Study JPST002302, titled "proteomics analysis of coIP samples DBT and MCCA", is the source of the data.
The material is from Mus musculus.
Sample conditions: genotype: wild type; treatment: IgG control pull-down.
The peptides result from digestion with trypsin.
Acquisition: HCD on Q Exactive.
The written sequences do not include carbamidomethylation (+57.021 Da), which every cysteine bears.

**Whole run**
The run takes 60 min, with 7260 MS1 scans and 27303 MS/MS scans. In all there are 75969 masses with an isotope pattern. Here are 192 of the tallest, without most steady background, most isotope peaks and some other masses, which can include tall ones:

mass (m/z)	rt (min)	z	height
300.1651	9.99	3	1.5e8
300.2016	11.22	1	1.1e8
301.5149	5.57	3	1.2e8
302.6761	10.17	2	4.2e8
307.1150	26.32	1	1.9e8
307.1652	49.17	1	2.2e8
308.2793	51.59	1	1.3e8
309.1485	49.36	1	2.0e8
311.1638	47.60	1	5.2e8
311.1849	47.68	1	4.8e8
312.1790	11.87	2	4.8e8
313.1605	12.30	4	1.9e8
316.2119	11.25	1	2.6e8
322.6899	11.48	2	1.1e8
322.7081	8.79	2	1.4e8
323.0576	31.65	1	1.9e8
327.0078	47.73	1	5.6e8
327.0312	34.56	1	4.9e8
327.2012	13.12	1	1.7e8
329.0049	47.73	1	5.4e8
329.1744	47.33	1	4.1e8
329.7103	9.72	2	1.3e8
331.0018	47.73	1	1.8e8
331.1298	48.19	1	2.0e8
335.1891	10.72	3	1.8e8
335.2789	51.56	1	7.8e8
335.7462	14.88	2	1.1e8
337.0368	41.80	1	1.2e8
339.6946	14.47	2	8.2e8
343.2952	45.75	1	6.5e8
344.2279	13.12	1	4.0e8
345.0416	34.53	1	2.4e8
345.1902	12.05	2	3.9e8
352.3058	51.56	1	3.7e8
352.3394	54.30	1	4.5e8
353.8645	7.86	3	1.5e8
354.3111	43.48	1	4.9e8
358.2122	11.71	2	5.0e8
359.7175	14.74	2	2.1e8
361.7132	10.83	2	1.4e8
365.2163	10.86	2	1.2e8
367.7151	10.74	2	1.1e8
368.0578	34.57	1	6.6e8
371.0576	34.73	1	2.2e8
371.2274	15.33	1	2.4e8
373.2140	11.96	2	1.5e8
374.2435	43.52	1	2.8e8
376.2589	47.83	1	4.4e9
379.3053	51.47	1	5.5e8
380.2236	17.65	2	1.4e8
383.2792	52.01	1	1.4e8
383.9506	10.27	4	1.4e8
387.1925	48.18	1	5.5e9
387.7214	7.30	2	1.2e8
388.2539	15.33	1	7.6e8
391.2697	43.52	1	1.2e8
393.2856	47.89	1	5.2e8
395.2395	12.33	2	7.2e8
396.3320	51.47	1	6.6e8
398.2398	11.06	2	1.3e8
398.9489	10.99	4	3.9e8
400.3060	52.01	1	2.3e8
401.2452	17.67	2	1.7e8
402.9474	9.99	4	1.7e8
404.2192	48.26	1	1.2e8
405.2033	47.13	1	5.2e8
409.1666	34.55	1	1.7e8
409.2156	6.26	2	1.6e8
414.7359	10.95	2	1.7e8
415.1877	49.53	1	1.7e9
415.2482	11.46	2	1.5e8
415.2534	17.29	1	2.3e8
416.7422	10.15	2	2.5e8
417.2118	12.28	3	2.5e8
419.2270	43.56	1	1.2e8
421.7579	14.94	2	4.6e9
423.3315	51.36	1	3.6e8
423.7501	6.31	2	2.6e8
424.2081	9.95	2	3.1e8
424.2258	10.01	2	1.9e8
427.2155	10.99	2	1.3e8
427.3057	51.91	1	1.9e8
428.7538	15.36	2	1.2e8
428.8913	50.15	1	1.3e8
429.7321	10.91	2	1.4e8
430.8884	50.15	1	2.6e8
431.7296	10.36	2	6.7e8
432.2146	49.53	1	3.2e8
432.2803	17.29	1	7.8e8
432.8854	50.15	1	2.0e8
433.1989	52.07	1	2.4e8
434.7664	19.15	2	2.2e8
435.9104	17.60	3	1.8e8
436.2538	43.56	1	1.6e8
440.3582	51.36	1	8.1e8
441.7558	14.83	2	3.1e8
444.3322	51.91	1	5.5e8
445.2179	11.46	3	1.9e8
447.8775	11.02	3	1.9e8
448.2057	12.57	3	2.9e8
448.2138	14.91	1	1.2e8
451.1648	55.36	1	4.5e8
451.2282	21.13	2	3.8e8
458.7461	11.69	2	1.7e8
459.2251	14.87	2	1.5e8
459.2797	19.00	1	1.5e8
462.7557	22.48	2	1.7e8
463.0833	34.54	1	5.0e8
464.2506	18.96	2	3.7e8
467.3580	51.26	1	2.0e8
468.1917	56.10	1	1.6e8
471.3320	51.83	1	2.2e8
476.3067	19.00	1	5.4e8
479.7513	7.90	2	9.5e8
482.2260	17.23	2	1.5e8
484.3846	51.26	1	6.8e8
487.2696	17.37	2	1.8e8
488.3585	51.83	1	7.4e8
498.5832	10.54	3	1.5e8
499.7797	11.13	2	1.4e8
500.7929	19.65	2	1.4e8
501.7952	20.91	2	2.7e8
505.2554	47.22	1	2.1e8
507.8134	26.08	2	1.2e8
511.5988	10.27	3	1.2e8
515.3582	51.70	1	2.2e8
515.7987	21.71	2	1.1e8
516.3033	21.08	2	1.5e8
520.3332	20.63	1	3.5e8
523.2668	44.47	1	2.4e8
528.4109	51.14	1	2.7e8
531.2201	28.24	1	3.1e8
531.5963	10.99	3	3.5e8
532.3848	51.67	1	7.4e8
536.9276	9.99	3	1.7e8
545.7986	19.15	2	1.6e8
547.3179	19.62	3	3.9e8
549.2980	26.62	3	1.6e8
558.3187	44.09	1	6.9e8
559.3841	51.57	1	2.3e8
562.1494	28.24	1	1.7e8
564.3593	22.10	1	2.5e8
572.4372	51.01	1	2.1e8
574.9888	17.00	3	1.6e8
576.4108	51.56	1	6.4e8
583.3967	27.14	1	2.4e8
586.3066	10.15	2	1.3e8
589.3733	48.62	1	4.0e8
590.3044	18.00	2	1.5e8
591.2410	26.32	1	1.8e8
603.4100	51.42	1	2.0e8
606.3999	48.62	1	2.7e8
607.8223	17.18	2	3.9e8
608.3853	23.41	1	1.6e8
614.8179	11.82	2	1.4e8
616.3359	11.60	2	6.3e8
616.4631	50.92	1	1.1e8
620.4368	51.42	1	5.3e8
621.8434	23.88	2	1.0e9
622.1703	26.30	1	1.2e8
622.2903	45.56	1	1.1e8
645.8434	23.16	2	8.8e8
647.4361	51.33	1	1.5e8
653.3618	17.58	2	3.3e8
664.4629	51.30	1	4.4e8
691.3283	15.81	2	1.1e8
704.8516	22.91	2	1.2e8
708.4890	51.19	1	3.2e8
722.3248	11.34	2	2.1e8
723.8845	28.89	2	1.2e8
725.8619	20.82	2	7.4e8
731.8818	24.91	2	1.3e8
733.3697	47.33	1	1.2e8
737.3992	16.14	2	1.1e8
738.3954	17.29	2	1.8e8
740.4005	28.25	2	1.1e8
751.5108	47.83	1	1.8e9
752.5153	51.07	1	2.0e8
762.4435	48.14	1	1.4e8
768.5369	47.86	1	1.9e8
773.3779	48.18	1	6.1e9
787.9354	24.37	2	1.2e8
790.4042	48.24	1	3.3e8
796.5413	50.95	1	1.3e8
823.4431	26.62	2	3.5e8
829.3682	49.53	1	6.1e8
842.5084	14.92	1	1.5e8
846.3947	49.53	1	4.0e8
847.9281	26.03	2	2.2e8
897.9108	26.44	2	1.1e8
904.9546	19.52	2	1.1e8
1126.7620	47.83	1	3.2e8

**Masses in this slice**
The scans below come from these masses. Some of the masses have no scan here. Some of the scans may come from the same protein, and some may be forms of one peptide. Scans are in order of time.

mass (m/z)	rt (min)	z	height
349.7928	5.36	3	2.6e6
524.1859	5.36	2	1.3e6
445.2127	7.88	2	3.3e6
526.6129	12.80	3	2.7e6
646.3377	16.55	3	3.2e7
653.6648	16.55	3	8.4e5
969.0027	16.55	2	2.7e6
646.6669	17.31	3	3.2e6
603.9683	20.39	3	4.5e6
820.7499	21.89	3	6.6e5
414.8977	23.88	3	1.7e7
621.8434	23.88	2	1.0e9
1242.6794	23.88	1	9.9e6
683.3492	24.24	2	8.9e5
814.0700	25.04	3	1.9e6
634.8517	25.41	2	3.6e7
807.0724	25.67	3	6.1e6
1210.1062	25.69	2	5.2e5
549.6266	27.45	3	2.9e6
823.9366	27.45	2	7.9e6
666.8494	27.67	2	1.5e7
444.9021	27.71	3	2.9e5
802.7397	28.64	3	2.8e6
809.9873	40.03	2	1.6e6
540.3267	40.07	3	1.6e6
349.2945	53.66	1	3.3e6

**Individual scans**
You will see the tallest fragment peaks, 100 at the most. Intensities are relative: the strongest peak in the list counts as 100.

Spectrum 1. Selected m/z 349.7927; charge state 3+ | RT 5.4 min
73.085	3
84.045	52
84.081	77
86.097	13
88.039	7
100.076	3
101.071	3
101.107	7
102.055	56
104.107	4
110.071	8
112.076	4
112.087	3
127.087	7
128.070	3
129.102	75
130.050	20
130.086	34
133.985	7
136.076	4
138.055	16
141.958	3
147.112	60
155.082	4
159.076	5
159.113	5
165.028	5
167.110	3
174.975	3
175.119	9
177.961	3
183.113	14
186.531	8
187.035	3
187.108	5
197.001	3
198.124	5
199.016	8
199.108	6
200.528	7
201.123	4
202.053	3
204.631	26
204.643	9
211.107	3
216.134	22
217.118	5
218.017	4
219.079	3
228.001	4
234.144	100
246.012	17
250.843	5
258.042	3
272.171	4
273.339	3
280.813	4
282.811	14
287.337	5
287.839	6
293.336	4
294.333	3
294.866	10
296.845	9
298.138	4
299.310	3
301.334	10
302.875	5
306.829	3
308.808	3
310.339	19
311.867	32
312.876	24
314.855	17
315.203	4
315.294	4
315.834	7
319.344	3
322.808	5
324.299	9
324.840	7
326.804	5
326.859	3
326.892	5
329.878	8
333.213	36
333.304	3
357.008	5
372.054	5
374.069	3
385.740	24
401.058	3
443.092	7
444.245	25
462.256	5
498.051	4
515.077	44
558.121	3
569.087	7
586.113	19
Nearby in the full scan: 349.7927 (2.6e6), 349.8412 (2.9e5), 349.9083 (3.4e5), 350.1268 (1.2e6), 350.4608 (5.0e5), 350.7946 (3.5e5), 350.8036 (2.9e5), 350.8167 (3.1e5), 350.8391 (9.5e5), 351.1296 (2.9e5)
Candidate peptides:
1. AM[+15.9949]QDAEVSK plus an iron(III) ion in place of three protons (+52.911 Da), site not determined: 90%
From: Stress-70 protein, mitochondrial (Hspa9, P38647)
What each peak is:
imm(E-H2O)	84.05
imm(K-NH3)	84.08
imm(Q)	101.07
imm(K)	101.11
imm(E)	102.06
y1-H2O	129.10
y1-NH3	130.09
y1	147.11
b2-CH4SO	155.08
y3++	167.11
y2-H2O	216.13
y2-NH3	217.12
b2	219.08
y2	234.14
y3-H2O	315.20
y3	333.21
y4-H2O	444.25
y4	462.26
b4-NH3	498.05
b4	515.08
a5	558.12
b5-NH3	569.09
b5	586.11

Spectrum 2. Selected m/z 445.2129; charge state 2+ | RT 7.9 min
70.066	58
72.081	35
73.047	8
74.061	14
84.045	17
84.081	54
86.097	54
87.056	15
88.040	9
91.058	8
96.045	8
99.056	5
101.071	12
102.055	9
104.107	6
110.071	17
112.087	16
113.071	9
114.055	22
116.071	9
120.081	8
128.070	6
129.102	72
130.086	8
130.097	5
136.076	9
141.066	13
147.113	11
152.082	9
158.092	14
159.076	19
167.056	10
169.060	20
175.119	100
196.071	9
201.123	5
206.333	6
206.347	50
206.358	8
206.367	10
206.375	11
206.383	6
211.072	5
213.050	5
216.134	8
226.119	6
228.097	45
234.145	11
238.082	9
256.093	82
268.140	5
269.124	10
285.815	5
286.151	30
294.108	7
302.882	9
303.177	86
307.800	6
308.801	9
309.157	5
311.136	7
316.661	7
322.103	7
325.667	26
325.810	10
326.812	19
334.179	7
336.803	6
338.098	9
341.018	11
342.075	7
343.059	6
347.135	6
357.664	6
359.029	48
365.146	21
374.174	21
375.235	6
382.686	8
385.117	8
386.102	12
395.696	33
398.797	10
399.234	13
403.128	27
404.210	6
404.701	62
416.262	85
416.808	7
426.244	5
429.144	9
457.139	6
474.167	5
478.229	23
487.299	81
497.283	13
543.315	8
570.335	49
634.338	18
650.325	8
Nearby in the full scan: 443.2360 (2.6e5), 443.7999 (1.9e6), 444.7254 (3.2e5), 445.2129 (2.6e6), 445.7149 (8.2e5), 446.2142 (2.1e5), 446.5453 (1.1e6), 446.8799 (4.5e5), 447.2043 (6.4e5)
Candidate peptides:
1. [+26.0157]-DNM[+15.9949]ALQR: 85%
2. something unlisted: 15%
From: Stress-70 protein, mitochondrial (Hspa9, P38647)
What each peak is:
imm(Q-NH3)	84.05
imm(L/I)	86.10
imm(N)	87.06
imm(D)	88.04
imm(Q)	101.07
imm(R-NH3)	112.09
a1	114.06
y1-NH3	158.09
y1	175.12
a2	228.10
b2-H2O	238.08
b2	256.09
y2-NH3	286.15
y2	303.18
y5-NH3++	309.16
b3-H2O	385.12
b3-NH3	386.10
y3-NH3	399.23
b3	403.13
y3	416.26
b4-NH3	457.14
b4	474.17
y4	487.30
y5-CH4SO	570.34
y5	634.34

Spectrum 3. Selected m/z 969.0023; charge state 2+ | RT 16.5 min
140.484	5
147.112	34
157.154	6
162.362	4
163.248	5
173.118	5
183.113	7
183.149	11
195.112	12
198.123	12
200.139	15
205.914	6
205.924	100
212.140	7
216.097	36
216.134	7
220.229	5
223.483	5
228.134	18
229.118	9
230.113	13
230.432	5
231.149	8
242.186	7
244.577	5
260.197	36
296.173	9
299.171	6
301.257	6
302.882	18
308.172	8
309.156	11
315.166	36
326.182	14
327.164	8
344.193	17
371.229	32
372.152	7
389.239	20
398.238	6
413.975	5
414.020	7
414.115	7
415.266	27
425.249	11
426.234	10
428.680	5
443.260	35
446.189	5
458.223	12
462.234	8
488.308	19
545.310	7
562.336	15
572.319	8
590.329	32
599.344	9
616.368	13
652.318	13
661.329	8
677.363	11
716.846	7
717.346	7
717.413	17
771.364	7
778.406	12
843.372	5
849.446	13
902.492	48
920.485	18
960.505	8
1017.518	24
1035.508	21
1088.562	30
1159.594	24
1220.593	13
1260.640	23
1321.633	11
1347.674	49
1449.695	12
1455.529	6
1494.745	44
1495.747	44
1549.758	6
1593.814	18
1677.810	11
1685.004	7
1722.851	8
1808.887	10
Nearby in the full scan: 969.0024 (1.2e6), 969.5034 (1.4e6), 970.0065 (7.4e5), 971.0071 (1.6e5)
Candidate peptides:
1. KSQVFSTAADGQTQVEIK: 99%
From: Stress-70 protein, mitochondrial (Hspa9, P38647)
What each peak is:
y1	147.11
b2-H2O	198.12
internal QV-CO	200.14
internal SQ	216.10
b2	216.13
internal QV	228.13
internal VE	229.12
internal QT	230.11
y2-H2O	242.19
y2	260.20
internal SQV	315.17
b3-H2O	326.18
b3-NH3	327.16
b3	344.19
y3-H2O	371.23
internal ADGQ	372.15
y3	389.24
a4	415.27
b4-H2O	425.25
b4-NH3	426.23
b4	443.26
internal TQVE	458.22
internal SQVF	462.23
y4	488.31
a5	562.34
b5-H2O	572.32
b5	590.33
y5-NH3	599.34
y5	616.37
b13-H2O++	652.32
b13++	661.33
b6	677.36
b14-NH3++	716.85
b14-NH3++ 13C	717.35
y6	717.41
b7	778.41
b8	849.45
y8	902.49
b9	920.49
y9	1017.52
b10	1035.51
y10	1088.56
y11	1159.59
b12	1220.59
y12	1260.64
b13	1321.63
y13	1347.67
b14	1449.70
y14	1494.75
y14 13C	1495.75
y15	1593.81
b16	1677.81
y17	1808.89

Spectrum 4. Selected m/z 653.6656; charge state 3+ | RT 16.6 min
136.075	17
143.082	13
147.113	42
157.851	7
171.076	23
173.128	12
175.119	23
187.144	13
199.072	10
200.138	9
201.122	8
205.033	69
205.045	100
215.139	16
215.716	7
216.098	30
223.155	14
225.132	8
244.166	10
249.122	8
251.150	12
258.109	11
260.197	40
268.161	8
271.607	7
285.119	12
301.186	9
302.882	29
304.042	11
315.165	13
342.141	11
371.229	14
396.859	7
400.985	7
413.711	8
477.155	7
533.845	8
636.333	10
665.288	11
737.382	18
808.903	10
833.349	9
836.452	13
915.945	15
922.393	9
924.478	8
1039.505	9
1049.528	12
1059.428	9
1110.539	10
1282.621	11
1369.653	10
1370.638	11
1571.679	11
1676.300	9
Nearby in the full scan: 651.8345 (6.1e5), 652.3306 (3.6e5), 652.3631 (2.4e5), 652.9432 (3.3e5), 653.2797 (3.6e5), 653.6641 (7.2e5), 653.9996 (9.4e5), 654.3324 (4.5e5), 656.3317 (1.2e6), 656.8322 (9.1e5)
Candidate peptides:
1. KSQVFSTAADGQTQVEIK with a sodium ion in place of a proton (+21.982 Da); the site is not settled: 40%
2. something unlisted: 60%
From: Stress-70 protein, mitochondrial (Hspa9, P38647), if the peptide is right
What each peak is:
y1	147.11
y2	260.20
y17++	915.95
y8	924.48
y9	1039.51
y10	1110.54
y12	1282.62
y13	1369.65

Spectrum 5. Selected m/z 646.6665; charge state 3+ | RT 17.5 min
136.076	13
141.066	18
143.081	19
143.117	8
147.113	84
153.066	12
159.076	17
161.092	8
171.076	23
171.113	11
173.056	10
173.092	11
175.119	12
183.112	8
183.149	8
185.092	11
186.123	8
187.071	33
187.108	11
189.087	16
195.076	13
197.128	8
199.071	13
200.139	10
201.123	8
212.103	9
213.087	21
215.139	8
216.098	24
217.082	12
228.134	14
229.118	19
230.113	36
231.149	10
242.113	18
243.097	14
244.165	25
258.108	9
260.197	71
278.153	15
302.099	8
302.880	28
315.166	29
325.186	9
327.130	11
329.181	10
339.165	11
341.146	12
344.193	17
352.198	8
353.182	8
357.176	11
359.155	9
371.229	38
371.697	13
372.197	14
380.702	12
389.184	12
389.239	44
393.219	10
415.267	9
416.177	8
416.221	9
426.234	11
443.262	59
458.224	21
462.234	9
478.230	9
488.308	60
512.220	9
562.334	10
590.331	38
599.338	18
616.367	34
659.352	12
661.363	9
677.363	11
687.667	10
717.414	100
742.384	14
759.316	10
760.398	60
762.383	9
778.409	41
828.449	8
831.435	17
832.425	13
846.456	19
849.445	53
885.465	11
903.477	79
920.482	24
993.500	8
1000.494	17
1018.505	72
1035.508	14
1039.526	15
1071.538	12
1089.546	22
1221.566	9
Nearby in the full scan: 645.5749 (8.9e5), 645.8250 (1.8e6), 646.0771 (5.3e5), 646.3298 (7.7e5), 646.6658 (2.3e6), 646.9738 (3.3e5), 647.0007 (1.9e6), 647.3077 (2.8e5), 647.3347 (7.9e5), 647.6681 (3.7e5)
Relative to scan 3, this peptide measures about 0.99 Da heavier. The peaks in common include that scan's b9, b10, y1, y2, y3, y4, y5 and y6. Moved by the same mass: that scan's b12 to 1221.57, y8 to 903.48, y9 to 1018.51, y10 to 1089.55.
Candidate peptides:
1. KSQVFSTAADGQ[+0.9840]TQVEIK: 99%
From: Stress-70 protein, mitochondrial (Hspa9, P38647)
What each peak is:
internal AA	143.08
y1	147.11
internal AD-CO	159.08
internal ST-CO	161.09
internal ST-H2O	171.08
internal DG	173.06
internal TA	173.09
internal AD	187.07
internal ST	189.09
internal QV-CO	200.14
internal VE-CO	201.12
internal TQ-H2O	212.10
internal SQ	216.10
internal QV	228.13
internal VE	229.12
internal TQ	230.11
internal AAD	258.11
y2	260.20
internal DGQ[+0.9840]	302.10
internal SQV	315.17
internal TQV	329.18
internal QVE-H2O	339.17
internal Q[+0.9840]TQ-H2O	341.15
b3	344.19
internal QVE	357.18
internal Q[+0.9840]TQ	359.16
y3-H2O	371.23
b7-H2O++	380.70
y3	389.24
a4	415.27
internal GQ[+0.9840]TQ	416.18
b8-H2O++	416.22
b4-NH3	426.23
b4	443.26
internal Q[+0.9840]TQV	458.22
internal SQVF	462.23
y4	488.31
a5	562.33
b5	590.33
y5-NH3	599.34
y5	616.37
b6-H2O	659.35
b6	677.36
y6	717.41
b7-H2O	760.40
b7	778.41
y7-H2O	828.45
b8-H2O	831.44
b8-NH3	832.43
y7	846.46
b8	849.45
y8-H2O	885.47
y8	903.48
b9	920.48
y9-H2O	1000.49
y9	1018.51
b10	1035.51
y10-H2O	1071.54
y10	1089.55
b12	1221.57

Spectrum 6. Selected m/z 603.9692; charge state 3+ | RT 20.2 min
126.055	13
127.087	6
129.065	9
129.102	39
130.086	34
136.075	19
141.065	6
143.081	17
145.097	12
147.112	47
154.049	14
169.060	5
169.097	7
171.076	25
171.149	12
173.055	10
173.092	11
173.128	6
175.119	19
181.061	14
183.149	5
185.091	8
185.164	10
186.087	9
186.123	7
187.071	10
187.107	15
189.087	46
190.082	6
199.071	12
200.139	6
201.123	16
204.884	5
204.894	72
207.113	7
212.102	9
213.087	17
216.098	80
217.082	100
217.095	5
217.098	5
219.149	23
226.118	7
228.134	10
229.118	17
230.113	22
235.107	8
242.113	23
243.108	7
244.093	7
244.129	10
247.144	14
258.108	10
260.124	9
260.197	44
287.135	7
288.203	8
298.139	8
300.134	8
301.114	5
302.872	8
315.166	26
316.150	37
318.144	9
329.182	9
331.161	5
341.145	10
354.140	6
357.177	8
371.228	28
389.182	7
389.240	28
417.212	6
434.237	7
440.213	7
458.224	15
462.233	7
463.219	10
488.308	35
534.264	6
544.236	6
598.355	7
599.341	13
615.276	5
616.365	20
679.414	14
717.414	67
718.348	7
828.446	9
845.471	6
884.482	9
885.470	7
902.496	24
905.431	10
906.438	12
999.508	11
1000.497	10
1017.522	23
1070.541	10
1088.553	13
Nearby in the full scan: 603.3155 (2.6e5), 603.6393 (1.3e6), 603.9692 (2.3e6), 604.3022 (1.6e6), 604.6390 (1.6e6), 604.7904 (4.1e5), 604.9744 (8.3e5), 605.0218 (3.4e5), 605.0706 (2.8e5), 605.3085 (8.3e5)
Against scan 5, this peptide measures about 128.09 Da lighter. The peaks in common include that scan's y1, y2, y3, y4, y5 and y6.
Candidate peptides:
1. SQ[+0.9840]VFSTAADGQTQVEIK: 70%
2. SQVFSTAADGQTQVEIK picked at isotope +1: 25%
The extra dalton could be deamidation or an isotope peak.
From: Stress-70 protein, mitochondrial (Hspa9, P38647)
What each peak is for the first candidate:
y1-H2O	129.10
y1-NH3	130.09
internal AA	143.08
internal TA-CO	145.10
y1	147.11
internal DG	173.06
internal TA	173.09
internal GQ	186.09
internal AD	187.07
a2	189.09
b2-H2O	199.07
internal QV-CO	200.14
internal Q[+0.9840]V-CO	201.12
internal FS-CO	207.11
internal QT-H2O	212.10
b2	217.08
internal FS-H2O	217.10
internal VF-CO	219.15
internal TAA-H2O	226.12
internal QV	228.13
internal Q[+0.9840]V	229.12
internal QT	230.11
internal FS	235.11
internal STA-H2O	242.11
internal ADG	244.09
internal TAA	244.13
internal VF	247.14
internal AAD	258.11
internal STA	260.12
y2	260.20
internal GQT	287.14
b3-H2O	298.14
internal DGQ	301.11
b3	316.15
internal TQV	329.18
internal STAA	331.16
internal QVE	357.18
y3-H2O	371.23
y3	389.24
internal TQVE	458.22
b4	463.22
y4	488.31
y5-H2O	598.36
y5-NH3	599.34
y5	616.37
y6	717.41
y7-NH3	828.45
y7	845.47
y8-H2O	884.48
y8-NH3	885.47
y8	902.50
y9-H2O	999.51
y9-NH3	1000.50
y9	1017.52
y10-H2O	1070.54
y10	1088.55

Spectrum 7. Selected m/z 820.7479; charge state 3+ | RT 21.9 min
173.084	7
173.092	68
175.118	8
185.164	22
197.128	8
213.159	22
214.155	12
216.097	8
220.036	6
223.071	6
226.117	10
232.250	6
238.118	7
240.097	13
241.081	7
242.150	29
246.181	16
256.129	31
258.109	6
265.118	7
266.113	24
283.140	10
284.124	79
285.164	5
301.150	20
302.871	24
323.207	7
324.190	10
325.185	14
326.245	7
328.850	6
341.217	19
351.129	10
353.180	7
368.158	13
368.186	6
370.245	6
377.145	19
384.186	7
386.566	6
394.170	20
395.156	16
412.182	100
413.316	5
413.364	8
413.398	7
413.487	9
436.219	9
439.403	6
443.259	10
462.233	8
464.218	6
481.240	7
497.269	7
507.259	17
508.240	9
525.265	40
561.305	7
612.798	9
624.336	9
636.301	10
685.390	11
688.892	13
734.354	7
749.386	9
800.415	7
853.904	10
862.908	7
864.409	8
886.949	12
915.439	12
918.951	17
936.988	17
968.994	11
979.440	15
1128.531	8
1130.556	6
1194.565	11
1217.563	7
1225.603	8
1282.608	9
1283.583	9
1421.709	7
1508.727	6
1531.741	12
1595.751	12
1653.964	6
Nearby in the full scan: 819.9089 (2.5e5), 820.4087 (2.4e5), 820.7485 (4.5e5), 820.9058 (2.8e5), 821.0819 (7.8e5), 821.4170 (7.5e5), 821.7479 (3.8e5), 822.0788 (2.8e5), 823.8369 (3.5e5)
Candidate peptides:
1. [+26.0157]-EQQIVIQSSGGLSKDDIENM[+15.9949]VK: 90%
From: Stress-70 protein, mitochondrial (Hspa9, P38647)
What each peak is:
internal IV-CO	185.16
internal IV	213.16
internal QI-CO	214.16
internal QS	216.10
internal QI	242.15
y2	246.18
a2	256.13
b2-H2O	266.11
b2	284.12
internal IVI	326.25
internal QIV	341.22
a3	384.19
b3-H2O	394.17
b3-NH3	395.16
b3	412.18
y4-CH4SO	443.26
a4	497.27
y4	507.26
b4-NH3	508.24
b4	525.27
b5	624.34
y5	636.30
y6-CH4SO	685.39
y6	749.39
y7-CH4SO	800.42
y16-NH3++	853.90
y7	864.41
y17-CH4SO++	886.95
y8-CH4SO	915.44
y17++	918.95
y8	979.44
y10	1194.57
y14	1508.73
y15	1595.75

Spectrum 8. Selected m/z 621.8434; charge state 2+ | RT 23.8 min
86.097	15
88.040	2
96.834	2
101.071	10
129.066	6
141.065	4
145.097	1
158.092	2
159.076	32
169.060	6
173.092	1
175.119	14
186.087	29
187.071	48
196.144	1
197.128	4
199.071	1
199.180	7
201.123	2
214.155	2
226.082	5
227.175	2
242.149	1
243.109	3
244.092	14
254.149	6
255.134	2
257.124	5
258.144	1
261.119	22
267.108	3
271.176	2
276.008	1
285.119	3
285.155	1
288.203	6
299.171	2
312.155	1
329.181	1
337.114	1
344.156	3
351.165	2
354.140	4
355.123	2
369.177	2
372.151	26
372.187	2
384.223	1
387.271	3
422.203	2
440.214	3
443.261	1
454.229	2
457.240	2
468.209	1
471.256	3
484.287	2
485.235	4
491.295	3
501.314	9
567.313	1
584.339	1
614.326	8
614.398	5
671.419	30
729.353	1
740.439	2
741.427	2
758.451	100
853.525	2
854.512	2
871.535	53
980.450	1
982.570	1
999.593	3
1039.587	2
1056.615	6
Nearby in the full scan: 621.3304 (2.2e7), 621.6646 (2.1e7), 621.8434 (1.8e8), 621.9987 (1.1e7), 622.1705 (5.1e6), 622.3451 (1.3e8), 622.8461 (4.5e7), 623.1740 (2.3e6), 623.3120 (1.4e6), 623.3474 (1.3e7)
Candidate peptides:
1. DAGQISGLNVLR: 99%
From: Stress-70 protein, mitochondrial (Hspa9, P38647)
What each peak is:
imm(L/I)	86.10
a1	88.04
imm(Q)	101.07
internal AG	129.07
y1-NH3	158.09
a2	159.08
b2-H2O	169.06
y1	175.12
internal GQ	186.09
b2	187.07
internal IS	201.12
internal QI-CO	214.16
b3-H2O	226.08
internal QI	242.15
b3	244.09
internal AGQ	257.12
internal ISG	258.14
y2-NH3	271.18
internal GLN	285.16
y2	288.20
internal GQI	299.17
internal QIS	329.18
a4	344.16
b4-H2O	354.14
b4-NH3	355.12
b4	372.15
internal SGLN	372.19
internal GLNV	384.22
y3	387.27
a5	457.24
b5-NH3	468.21
y4-NH3	484.29
b5	485.24
y9-H2O++	491.30
y4	501.31
y5	614.40
y6	671.42
y7-H2O	740.44
y7-NH3	741.43
y7	758.45
y8-H2O	853.53
y8-NH3	854.51
y8	871.54
y9-NH3	982.57
y9	999.59
y10-NH3	1039.59
y10	1056.62

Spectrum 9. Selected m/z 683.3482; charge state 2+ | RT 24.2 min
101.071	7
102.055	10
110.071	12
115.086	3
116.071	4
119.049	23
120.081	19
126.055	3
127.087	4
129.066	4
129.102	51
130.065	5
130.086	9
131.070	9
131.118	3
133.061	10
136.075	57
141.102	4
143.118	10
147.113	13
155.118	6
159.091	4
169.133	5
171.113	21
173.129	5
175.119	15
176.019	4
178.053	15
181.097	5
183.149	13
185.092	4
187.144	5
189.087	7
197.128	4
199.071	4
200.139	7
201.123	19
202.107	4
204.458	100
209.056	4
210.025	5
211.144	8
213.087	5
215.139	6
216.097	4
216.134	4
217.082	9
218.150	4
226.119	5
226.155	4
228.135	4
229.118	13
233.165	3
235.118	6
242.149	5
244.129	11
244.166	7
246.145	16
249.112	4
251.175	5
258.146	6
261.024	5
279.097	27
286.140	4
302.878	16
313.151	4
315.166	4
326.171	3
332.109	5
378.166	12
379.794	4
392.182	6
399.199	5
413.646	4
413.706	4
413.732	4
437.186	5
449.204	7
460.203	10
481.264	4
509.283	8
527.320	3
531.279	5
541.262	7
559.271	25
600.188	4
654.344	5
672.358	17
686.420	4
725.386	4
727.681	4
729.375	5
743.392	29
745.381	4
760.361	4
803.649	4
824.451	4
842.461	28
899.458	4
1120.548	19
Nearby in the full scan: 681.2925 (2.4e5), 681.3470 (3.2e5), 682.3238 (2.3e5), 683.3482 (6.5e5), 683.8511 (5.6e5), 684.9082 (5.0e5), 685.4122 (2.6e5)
Candidate peptides:
1. SEDKVIAVYDLGG: 99%
From: Stress-70 protein, mitochondrial (Hspa9, P38647)
What each peak is:
imm(E)	102.06
y2	133.06
imm(Y)	136.08
a2	189.09
b2-H2O	199.07
b2	217.08
y3-H2O	228.14
y3	246.15
internal DLG	286.14
b3	332.11
internal VYD	378.17
internal YDL	392.18
internal AVYD	449.20
b4	460.20
y10-NH3++	509.28
a5	531.28
b5-H2O	541.26
b5	559.27
b6-H2O	654.34
b6	672.36
b7-H2O	725.39
b7	743.39
b8-H2O	824.45
b8	842.46
b10	1120.55

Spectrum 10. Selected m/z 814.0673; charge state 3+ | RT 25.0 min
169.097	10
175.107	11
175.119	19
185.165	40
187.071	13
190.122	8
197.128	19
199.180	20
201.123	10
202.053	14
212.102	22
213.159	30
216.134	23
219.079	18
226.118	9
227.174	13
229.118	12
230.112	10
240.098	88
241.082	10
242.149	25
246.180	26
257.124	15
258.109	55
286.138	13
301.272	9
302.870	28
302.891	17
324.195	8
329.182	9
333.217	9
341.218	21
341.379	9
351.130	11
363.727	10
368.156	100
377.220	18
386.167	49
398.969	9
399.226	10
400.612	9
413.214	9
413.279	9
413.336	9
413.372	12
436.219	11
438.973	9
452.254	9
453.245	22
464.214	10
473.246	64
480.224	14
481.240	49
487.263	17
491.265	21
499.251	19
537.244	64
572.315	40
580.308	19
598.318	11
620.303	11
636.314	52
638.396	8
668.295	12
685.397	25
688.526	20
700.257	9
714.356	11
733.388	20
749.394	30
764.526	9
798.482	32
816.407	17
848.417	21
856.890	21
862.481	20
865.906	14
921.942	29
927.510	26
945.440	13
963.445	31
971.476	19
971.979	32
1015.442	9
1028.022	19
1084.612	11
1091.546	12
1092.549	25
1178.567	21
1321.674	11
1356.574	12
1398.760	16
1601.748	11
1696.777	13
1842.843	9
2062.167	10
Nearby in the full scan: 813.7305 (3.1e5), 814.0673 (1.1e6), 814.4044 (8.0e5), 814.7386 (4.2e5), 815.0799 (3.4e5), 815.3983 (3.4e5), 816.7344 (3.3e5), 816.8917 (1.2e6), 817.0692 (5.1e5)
Candidate peptides: not identified

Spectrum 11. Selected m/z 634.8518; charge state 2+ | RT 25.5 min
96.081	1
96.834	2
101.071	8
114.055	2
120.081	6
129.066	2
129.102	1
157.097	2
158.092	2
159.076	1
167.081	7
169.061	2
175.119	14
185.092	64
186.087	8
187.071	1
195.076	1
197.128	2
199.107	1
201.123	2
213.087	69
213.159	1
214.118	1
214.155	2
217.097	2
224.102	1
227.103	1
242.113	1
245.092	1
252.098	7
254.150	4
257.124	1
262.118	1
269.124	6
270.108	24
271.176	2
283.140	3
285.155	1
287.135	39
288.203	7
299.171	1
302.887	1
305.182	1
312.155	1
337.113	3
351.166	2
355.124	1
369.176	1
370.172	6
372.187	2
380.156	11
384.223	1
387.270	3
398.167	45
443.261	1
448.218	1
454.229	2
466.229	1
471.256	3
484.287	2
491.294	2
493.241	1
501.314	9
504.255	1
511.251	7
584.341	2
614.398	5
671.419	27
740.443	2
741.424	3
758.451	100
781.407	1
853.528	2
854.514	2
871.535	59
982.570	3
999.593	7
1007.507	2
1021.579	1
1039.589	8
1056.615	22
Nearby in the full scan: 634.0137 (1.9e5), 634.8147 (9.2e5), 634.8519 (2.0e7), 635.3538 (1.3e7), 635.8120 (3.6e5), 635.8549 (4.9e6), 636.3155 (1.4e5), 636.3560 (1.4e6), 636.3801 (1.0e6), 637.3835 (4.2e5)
Against scan 8, this peptide measures about 26.02 Da heavier. Shared peaks include scan 8's y3, y4, y5, y6, y7, y8, y9 and y10. Shifted by that mass: scan 8's b2 to 213.09, b3 to 270.11, b4 to 398.17, b5 to 511.25.
Candidate peptides:
1. [+26.0157]-DAGQISGLNVLR: 75%
2. something unlisted: 25%
From: Stress-70 protein, mitochondrial (Hspa9, P38647), if the peptide is right
What each peak is:
imm(Q)	101.07
a1	114.06
internal AG	129.07
y1-NH3	158.09
y1	175.12
a2	185.09
internal GQ	186.09
b2-H2O	195.08
internal IS	201.12
b2	213.09
internal VL	213.16
internal NV	214.12
a3	242.11
b3-H2O	252.10
internal AGQ	257.12
b3	270.11
y2-NH3	271.18
internal GLN	285.16
y2	288.20
internal GQI	299.17
a4	370.17
internal SGLN	372.19
b4-H2O	380.16
internal GLNV	384.22
y3	387.27
b4	398.17
y4-NH3	484.29
y9-H2O++	491.29
b5-H2O	493.24
y4	501.31
b5	511.25
y5	614.40
y6	671.42
y7-H2O	740.44
y7-NH3	741.42
y7	758.45
y8-H2O	853.53
y8-NH3	854.51
y8	871.54
y9-NH3	982.57
y9	999.59
y10-NH3	1039.59
y10	1056.62

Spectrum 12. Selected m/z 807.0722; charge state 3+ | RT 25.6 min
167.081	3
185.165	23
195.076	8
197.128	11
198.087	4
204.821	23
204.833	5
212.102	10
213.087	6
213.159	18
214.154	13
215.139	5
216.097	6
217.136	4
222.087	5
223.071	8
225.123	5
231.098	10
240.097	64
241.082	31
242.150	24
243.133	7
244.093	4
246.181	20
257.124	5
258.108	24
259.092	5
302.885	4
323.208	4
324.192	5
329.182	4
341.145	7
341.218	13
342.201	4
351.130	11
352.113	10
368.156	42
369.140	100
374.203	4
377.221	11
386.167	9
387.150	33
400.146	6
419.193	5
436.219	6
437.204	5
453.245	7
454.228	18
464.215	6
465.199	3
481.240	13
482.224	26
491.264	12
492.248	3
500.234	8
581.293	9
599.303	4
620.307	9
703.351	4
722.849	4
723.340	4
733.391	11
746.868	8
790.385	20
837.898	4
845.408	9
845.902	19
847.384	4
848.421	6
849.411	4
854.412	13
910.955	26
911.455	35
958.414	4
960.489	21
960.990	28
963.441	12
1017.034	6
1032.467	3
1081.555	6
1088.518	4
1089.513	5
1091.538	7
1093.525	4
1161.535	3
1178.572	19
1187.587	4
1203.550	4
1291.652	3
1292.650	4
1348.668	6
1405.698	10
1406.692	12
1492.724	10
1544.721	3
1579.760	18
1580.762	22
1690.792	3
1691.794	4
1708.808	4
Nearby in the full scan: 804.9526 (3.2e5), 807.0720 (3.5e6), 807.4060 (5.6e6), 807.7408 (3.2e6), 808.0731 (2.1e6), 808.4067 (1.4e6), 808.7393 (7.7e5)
Candidate peptides:
1. EQQ[+0.9840]IVIQSSGGLSKDDIENMVK: 98%
From: Stress-70 protein, mitochondrial (Hspa9, P38647)
What each peak is:
internal IV-CO	185.17
internal QS-H2O	198.09
internal IV	213.16
internal IQ-CO	214.15
internal Q[+0.9840]I-CO	215.14
internal QS	216.10
b2-H2O	240.10
b2-NH3	241.08
internal IQ	242.15
internal Q[+0.9840]I	243.13
internal EN	244.09
y2	246.18
b2	258.11
internal IQS	329.18
internal VIQ	341.22
internal Q[+0.9840]IV	342.20
b3-H2O	369.14
y3	377.22
b3	387.15
y8++	482.22
y4	491.26
b4	500.23
b5-H2O	581.29
b5	599.30
y5	620.31
y13++	703.35
y6	733.39
y14++	746.87
y15++	790.39
y16-H2O++	845.41
y16-NH3++	845.90
y7	848.42
y16++	854.41
y17++	910.96
y17++ 13C	911.46
y18++	960.49
y18++ 13C	960.99
y8	963.44
y19++	1017.03
y20++	1081.56
y9	1091.54
y10-NH3	1161.54
y10	1178.57
y11	1291.65
y11 13C	1292.65
y12	1348.67
y13	1405.70
y13 13C	1406.69
y14	1492.72
y15	1579.76
y15 13C	1580.76
y16-NH3	1690.79
y16-NH3 13C	1691.79

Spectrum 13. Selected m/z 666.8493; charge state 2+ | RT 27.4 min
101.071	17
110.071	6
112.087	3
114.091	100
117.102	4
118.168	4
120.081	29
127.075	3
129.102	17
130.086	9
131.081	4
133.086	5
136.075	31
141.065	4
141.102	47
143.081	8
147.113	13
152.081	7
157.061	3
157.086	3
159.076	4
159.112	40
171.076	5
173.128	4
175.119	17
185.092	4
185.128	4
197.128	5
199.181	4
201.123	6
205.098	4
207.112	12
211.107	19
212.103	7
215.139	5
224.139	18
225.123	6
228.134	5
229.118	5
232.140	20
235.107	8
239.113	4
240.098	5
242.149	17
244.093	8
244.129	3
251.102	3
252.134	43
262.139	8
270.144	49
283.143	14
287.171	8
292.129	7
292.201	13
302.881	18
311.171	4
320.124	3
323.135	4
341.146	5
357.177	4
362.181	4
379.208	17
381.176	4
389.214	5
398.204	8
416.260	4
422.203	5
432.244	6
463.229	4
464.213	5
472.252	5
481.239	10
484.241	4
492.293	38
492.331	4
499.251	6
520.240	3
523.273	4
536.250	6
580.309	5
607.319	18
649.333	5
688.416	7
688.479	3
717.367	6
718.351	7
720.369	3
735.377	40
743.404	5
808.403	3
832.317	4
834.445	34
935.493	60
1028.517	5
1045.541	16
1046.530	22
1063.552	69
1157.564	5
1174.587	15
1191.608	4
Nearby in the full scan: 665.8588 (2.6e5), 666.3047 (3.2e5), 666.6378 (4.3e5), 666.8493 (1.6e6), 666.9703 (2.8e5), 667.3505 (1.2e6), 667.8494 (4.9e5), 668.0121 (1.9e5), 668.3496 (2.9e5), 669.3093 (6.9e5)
Candidate peptides:
1. [+42.0106]-VQQTVQDLFGR: 85%
2. something unlisted: 15%
From: Stress-70 protein, mitochondrial (Hspa9, P38647)
What each peak is:
imm(Q)	101.07
imm(R-NH3)	112.09
a1	114.09
imm(F)	120.08
internal TV-CO	173.13
y1	175.12
internal TV	201.12
internal FG	205.10
internal VQ	228.13
internal DL	229.12
y2	232.14
a2	242.15
internal QD	244.09
b2-H2O	252.13
b2	270.14
internal QDL	357.18
y3-NH3	362.18
y3	379.21
b3-NH3	381.18
b3	398.20
b4-H2O	481.24
y4	492.29
b4	499.25
y9-H2O++	523.27
b5-H2O	580.31
y5	607.32
y6-H2O	717.37
y6-NH3	718.35
y6	735.38
y7	834.45
y8	935.49
y9-H2O	1045.54
y9-NH3	1046.53
y9	1063.55
y10-NH3	1174.59
y10	1191.61

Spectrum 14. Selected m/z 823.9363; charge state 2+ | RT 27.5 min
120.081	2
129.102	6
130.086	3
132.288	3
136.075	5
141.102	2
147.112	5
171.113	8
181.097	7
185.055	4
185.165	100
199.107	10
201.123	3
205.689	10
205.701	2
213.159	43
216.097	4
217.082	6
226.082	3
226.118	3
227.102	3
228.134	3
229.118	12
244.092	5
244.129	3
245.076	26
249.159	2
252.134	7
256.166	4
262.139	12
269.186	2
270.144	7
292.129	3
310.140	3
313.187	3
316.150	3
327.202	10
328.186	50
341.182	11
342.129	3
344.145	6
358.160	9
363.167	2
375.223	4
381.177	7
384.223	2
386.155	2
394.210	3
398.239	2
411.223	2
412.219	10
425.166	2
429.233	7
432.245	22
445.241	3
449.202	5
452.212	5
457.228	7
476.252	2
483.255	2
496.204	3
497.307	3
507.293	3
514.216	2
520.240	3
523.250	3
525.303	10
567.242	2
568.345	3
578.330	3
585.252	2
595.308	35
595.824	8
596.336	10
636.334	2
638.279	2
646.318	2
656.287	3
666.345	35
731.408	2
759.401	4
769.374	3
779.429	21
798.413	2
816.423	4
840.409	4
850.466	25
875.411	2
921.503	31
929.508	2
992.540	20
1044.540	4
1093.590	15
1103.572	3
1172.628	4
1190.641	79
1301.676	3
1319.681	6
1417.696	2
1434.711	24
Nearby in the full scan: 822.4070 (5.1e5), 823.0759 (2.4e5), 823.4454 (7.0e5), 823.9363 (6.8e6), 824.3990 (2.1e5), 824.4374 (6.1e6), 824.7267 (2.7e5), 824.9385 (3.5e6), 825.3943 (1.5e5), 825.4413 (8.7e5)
Candidate peptides:
1. VIN[+0.9840]EPTAAALAYGLDK: 99%
From: Stress-70 protein, mitochondrial (Hspa9, P38647)
What each peak is:
y1-H2O	129.10
y1-NH3	130.09
imm(Y)	136.08
y1	147.11
internal GL	171.11
internal PT-H2O	181.10
a2	185.17
internal PT	199.11
internal IN[+0.9840]-CO	201.12
b2	213.16
internal N[+0.9840]E-CO	217.08
internal EP	227.10
internal IN[+0.9840]	229.12
y2-H2O	244.13
internal N[+0.9840]E	245.08
internal PTA-H2O	252.13
internal AAL	256.17
y2	262.14
internal PTA	270.14
internal AYG	292.13
internal AAAL	327.20
b3	328.19
internal PTAA	341.18
internal N[+0.9840]EP	342.13
internal IN[+0.9840]E	358.16
y3	375.22
internal PTAAA	412.22
a4	429.23
y4	432.25
internal YGLD	449.20
b4	457.23
internal PTAAAL	525.30
y5	595.31
y12++	595.82
y6	666.35
y7	779.43
y8	850.47
y9	921.50
y10	992.54
y11	1093.59
y12-H2O	1172.63
y12	1190.64
y13-H2O	1301.68
y13	1319.68
y14-NH3	1417.70
y14	1434.71

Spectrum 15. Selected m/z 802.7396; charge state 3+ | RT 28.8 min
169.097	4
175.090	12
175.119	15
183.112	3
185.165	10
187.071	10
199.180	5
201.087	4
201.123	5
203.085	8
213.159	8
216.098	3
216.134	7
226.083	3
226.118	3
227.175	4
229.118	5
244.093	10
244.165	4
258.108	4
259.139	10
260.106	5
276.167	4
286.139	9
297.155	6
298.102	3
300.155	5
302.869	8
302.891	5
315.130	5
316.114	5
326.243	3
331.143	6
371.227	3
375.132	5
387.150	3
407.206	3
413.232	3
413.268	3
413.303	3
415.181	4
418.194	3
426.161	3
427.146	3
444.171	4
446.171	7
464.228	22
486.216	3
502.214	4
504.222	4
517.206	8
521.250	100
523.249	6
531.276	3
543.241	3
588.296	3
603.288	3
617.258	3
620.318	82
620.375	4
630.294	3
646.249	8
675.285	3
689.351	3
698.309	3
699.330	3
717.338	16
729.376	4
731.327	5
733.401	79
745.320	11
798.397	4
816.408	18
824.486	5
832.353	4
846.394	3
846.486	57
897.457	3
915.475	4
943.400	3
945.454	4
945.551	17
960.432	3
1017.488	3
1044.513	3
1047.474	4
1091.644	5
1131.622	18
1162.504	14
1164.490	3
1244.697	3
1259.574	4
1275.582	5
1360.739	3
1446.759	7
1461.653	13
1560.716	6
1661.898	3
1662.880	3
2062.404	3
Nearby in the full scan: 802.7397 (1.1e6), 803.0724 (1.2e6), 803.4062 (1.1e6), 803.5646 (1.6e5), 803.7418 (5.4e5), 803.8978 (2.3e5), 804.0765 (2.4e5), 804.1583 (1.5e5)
Candidate peptides:
1. AMQDAEVSKSDIGEVILVGGMTR: 99%
From: Stress-70 protein, mitochondrial (Hspa9, P38647)
What each peak is:
a2	175.09
y1	175.12
internal VI-CO	185.17
internal DA	187.07
internal IL-CO	199.18
internal AE	201.09
internal EV-CO	201.12
b2	203.09
internal VI	213.16
internal QD-CO	216.10
internal SK	216.13
internal IL	227.18
internal EV	229.12
internal QD	244.09
y2-NH3	259.14
internal MQ	260.11
y2	276.17
internal DIG	286.14
internal DAE-H2O	298.10
internal AEV	300.16
internal QDA	315.13
internal DAE	316.11
internal VIL	326.24
b3	331.14
internal MQD	375.13
y3	407.21
internal DAEV	415.18
internal SKSD	418.19
internal QDAE	444.17
b4	446.17
y4	464.23
y5-NH3	504.22
b5	517.21
y5	521.25
y6-NH3	603.29
y6	620.32
b6	646.25
b14++	731.33
y7	733.40
b7	745.32
b8	832.35
y8	846.49
y9	945.55
b10	1047.47
y11	1131.62
b11	1162.50
y12	1244.70
b12	1275.58
y14	1446.76
b14	1461.65
b15	1560.72
y16	1661.90

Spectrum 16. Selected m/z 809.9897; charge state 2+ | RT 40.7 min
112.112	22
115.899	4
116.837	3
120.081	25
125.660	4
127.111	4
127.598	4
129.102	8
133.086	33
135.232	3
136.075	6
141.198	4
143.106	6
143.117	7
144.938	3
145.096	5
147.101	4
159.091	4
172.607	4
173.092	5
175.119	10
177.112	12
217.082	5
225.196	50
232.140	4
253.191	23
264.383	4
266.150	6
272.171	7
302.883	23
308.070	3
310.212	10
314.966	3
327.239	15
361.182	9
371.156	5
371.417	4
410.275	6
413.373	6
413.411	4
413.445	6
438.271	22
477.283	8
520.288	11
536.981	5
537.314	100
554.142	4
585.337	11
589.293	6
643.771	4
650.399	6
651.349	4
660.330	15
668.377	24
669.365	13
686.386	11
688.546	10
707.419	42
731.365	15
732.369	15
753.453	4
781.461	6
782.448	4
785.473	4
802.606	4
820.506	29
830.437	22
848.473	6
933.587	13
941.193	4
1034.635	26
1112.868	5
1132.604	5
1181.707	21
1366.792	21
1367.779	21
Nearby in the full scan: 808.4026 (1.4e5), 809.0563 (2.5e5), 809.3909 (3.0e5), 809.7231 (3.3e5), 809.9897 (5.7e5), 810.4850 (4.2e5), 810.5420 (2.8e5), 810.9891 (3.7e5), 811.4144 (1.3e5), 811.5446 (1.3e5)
Candidate peptides:
1. [+26.0157]-LLGQFTLIGIPPAPR: 85%
2. something unlisted: 15%
From: Stress-70 protein, mitochondrial (Hspa9, P38647)
What each peak is:
a1	112.11
imm(F)	120.08
y1	175.12
a2	225.20
b2	253.19
internal PPA	266.15
y2	272.17
b3	310.21
a4	410.28
b4	438.27
y5-NH3	520.29
y5	537.31
b5	585.34
y6	650.40
b6-H2O	668.38
b6-NH3	669.37
b6	686.39
y7	707.42
b7-H2O	781.46
b7-NH3	782.45
y8	820.51
y9	933.59
y10	1034.64
y11	1181.71
y13	1366.79

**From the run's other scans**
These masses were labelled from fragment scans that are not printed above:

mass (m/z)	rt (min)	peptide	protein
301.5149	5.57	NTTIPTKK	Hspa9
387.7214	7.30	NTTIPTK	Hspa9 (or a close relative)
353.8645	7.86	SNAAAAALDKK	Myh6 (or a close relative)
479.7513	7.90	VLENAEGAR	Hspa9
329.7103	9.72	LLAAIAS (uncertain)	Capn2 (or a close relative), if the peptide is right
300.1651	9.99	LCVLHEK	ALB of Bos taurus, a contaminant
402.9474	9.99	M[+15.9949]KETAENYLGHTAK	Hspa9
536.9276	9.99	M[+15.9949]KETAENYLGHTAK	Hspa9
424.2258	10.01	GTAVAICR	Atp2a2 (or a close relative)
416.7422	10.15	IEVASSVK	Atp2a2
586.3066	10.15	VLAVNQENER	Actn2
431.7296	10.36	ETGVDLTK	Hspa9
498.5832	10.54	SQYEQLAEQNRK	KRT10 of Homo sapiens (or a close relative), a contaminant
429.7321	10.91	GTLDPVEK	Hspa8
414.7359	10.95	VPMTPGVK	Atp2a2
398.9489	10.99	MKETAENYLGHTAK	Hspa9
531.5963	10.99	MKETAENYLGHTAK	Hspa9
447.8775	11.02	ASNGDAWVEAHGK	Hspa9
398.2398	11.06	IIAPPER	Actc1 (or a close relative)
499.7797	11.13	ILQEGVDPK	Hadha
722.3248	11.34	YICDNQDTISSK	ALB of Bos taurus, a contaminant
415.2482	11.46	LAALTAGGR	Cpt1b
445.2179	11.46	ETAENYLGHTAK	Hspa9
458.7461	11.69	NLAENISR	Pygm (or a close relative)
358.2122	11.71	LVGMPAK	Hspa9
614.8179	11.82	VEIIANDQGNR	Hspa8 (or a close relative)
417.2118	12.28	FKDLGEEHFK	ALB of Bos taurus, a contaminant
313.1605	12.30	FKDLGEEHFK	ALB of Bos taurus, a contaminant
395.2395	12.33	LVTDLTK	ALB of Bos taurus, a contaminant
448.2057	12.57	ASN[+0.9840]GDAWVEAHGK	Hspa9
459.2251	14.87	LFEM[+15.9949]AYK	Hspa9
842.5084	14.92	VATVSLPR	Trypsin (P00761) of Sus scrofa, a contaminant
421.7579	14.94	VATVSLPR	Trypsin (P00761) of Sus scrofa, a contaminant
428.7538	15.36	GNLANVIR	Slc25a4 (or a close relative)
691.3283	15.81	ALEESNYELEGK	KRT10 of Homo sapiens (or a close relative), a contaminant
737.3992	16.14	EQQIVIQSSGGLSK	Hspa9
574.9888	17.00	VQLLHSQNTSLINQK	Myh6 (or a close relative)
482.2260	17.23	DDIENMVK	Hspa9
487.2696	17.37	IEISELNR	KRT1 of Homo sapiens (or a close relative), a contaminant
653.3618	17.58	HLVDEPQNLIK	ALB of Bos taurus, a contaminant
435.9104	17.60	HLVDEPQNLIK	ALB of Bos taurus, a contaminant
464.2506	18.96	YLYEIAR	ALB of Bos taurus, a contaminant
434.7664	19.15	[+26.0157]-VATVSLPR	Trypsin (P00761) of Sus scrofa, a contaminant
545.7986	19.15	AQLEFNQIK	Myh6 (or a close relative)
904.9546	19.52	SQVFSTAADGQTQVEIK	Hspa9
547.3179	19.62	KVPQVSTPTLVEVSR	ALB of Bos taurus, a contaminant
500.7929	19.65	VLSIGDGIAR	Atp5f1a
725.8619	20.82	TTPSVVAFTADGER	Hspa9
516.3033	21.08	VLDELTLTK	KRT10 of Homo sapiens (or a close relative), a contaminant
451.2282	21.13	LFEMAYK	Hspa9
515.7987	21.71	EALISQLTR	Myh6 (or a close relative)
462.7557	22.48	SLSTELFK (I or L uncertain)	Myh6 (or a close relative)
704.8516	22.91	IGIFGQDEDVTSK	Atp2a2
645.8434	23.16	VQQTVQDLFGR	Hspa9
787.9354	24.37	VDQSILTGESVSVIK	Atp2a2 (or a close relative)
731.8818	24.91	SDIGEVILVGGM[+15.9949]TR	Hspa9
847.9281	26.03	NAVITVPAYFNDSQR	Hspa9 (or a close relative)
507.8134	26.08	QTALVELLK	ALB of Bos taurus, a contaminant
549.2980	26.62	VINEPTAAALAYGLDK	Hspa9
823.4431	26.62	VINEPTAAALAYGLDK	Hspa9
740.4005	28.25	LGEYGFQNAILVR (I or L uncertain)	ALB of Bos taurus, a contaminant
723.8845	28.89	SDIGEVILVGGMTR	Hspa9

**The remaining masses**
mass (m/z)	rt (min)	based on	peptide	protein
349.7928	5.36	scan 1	AM[+15.9949]QDAEVSK plus an iron(III) ion in place of three protons (+52.911 Da), site not determined	Hspa9
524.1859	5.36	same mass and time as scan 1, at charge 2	AM[+15.9949]QDAEVSK with an iron(III) ion in place of three protons (+52.911 Da) (unlocalised)	Hspa9
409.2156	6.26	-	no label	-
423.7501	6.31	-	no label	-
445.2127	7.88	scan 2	[+26.0157]-DNM[+15.9949]ALQR	Hspa9
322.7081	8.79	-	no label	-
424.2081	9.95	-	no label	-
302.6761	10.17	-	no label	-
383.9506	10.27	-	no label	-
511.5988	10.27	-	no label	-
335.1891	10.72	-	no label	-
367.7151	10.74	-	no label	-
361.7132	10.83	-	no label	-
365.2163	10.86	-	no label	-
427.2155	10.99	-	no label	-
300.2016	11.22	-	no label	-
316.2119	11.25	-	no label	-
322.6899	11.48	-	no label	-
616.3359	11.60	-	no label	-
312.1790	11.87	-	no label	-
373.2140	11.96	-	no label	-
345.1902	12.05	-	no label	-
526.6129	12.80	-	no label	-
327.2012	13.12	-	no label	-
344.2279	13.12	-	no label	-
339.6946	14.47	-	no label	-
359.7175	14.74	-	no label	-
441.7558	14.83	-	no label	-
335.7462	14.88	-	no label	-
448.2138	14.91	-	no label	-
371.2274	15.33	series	probably an ethoxylated polymer, one of a series with steps of C2H4O	-
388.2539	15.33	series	probably an ethoxylated polymer, one of a series with steps of C2H4O	-
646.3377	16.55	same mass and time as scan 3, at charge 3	KSQVFSTAADGQTQVEIK	Hspa9
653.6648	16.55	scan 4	KSQVFSTAADGQTQVEIK plus a sodium ion in place of a proton (+21.982 Da), site not determined (only a guess)	Hspa9, if the peptide is right
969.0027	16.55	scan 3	KSQVFSTAADGQTQVEIK	Hspa9
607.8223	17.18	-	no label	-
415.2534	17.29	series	probably an ethoxylated polymer, one of a series with steps of C2H4O	-
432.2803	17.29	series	probably an ethoxylated polymer, one of a series with steps of C2H4O	-
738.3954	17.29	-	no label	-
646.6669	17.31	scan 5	KSQVFSTAADGQ[+0.9840]TQVEIK	Hspa9
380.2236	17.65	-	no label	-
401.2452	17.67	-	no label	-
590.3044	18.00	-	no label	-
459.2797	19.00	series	probably an ethoxylated polymer, one of a series with steps of C2H4O	-
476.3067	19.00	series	probably an ethoxylated polymer, one of a series with steps of C2H4O	-
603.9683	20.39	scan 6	SQ[+0.9840]VFSTAADGQTQVEIK (uncertain)	Hspa9
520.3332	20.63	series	probably an ethoxylated polymer, one of a series with steps of C2H4O	-
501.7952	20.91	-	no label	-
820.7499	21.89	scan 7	[+26.0157]-EQQIVIQSSGGLSKDDIENM[+15.9949]VK	Hspa9
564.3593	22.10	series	probably an ethoxylated polymer, one of a series with steps of C2H4O	-
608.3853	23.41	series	probably an ethoxylated polymer, one of a series with steps of C2H4O	-
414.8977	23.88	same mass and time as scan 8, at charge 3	DAGQISGLNVLR	Hspa9
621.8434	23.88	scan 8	DAGQISGLNVLR	Hspa9
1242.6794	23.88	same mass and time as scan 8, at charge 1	DAGQISGLNVLR	Hspa9
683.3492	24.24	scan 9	SEDKVIAVYDLGG	Hspa9
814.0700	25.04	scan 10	no label	-
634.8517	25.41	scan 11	[+26.0157]-DAGQISGLNVLR (uncertain)	Hspa9, if the peptide is right
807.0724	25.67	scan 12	EQQ[+0.9840]IVIQSSGGLSKDDIENMVK	Hspa9
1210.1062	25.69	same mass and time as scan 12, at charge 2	EQQ[+0.9840]IVIQSSGGLSKDDIENMVK	Hspa9
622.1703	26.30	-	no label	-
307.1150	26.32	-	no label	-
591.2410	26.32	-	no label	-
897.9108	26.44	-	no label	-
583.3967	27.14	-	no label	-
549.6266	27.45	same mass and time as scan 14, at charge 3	VIN[+0.9840]EPTAAALAYGLDK	Hspa9
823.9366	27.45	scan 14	VIN[+0.9840]EPTAAALAYGLDK	Hspa9
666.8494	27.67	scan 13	[+42.0106]-VQQTVQDLFGR	Hspa9
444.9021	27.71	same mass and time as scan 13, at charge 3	[+42.0106]-VQQTVQDLFGR	Hspa9
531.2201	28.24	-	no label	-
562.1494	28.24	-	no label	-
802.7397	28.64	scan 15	AMQDAEVSKSDIGEVILVGGMTR	Hspa9
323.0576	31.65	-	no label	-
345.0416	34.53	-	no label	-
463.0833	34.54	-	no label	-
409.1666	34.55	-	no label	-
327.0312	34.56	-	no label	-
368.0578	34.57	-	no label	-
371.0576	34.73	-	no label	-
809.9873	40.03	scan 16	[+26.0157]-LLGQFTLIGIPPAPR	Hspa9
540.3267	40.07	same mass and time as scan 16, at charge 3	[+26.0157]-LLGQFTLIGIPPAPR	Hspa9
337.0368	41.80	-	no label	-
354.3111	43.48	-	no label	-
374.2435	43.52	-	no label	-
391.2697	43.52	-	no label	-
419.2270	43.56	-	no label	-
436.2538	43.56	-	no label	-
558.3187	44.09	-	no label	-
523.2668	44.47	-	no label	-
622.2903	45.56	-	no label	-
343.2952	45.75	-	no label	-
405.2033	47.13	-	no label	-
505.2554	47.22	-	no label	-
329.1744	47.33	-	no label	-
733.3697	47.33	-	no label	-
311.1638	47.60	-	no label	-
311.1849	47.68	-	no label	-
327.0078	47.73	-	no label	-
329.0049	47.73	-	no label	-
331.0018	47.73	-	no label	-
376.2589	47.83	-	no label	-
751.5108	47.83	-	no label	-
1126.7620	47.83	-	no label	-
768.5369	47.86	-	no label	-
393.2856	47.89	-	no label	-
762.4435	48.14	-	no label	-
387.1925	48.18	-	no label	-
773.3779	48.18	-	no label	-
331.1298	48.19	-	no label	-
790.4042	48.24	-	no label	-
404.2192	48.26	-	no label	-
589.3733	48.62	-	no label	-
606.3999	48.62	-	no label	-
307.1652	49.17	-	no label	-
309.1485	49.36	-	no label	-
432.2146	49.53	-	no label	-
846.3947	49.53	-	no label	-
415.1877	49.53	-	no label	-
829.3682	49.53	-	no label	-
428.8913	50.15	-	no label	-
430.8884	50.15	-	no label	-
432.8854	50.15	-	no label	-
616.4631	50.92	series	probably an ethoxylated polymer, one of a series with steps of C2H4O	-
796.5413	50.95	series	probably an ethoxylated polymer, one of a series with steps of C2H4O	-
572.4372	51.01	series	probably an ethoxylated polymer, one of a series with steps of C2H4O	-
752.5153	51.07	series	probably an ethoxylated polymer, one of a series with steps of C2H4O	-
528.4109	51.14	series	probably an ethoxylated polymer, one of a series with steps of C2H4O	-
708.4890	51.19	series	probably an ethoxylated polymer, one of a series with steps of C2H4O	-
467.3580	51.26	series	probably an ethoxylated polymer, one of a series with steps of C2H4O	-
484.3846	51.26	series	probably an ethoxylated polymer, one of a series with steps of C2H4O	-
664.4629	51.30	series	probably an ethoxylated polymer, one of a series with steps of C2H4O	-
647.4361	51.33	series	probably an ethoxylated polymer, one of a series with steps of C2H4O	-
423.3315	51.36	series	probably an ethoxylated polymer, one of a series with steps of C2H4O	-
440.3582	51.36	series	probably an ethoxylated polymer, one of a series with steps of C2H4O	-
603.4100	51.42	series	probably an ethoxylated polymer, one of a series with steps of C2H4O	-
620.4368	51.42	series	probably an ethoxylated polymer, one of a series with steps of C2H4O	-
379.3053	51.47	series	probably an ethoxylated polymer, one of a series with steps of C2H4O	-
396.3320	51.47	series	probably an ethoxylated polymer, one of a series with steps of C2H4O	-
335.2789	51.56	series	probably an ethoxylated polymer, one of a series with steps of C2H4O	-
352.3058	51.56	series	probably an ethoxylated polymer, one of a series with steps of C2H4O	-
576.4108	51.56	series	probably an ethoxylated polymer, one of a series with steps of C2H4O	-
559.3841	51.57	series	probably an ethoxylated polymer, one of a series with steps of C2H4O	-
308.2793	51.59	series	probably an ethoxylated polymer, one of a series with steps of C2H4O	-
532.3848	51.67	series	probably an ethoxylated polymer, one of a series with steps of C2H4O	-
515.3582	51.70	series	probably an ethoxylated polymer, one of a series with steps of C2H4O	-
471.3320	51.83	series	probably an ethoxylated polymer, one of a series with steps of C2H4O	-
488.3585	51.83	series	probably an ethoxylated polymer, one of a series with steps of C2H4O	-
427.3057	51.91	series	probably an ethoxylated polymer, one of a series with steps of C2H4O	-
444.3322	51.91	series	probably an ethoxylated polymer, one of a series with steps of C2H4O	-
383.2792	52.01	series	probably an ethoxylated polymer, one of a series with steps of C2H4O	-
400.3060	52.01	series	probably an ethoxylated polymer, one of a series with steps of C2H4O	-
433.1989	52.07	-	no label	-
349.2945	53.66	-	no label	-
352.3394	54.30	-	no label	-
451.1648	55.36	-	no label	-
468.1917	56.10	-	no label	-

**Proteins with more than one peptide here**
- Scans 1, 2, 3, 5, 6, 7, 8, 9, 12, 13, 14, 15 and 16: 11 peptides of Stress-70 protein, mitochondrial (Hspa9, P38647). These scans cover residues 207-247, 301-307, 369-391, 395-405, 468-485, 499-513 and 542-563 of its 679 residues. Scans 4 and 11 may belong here too.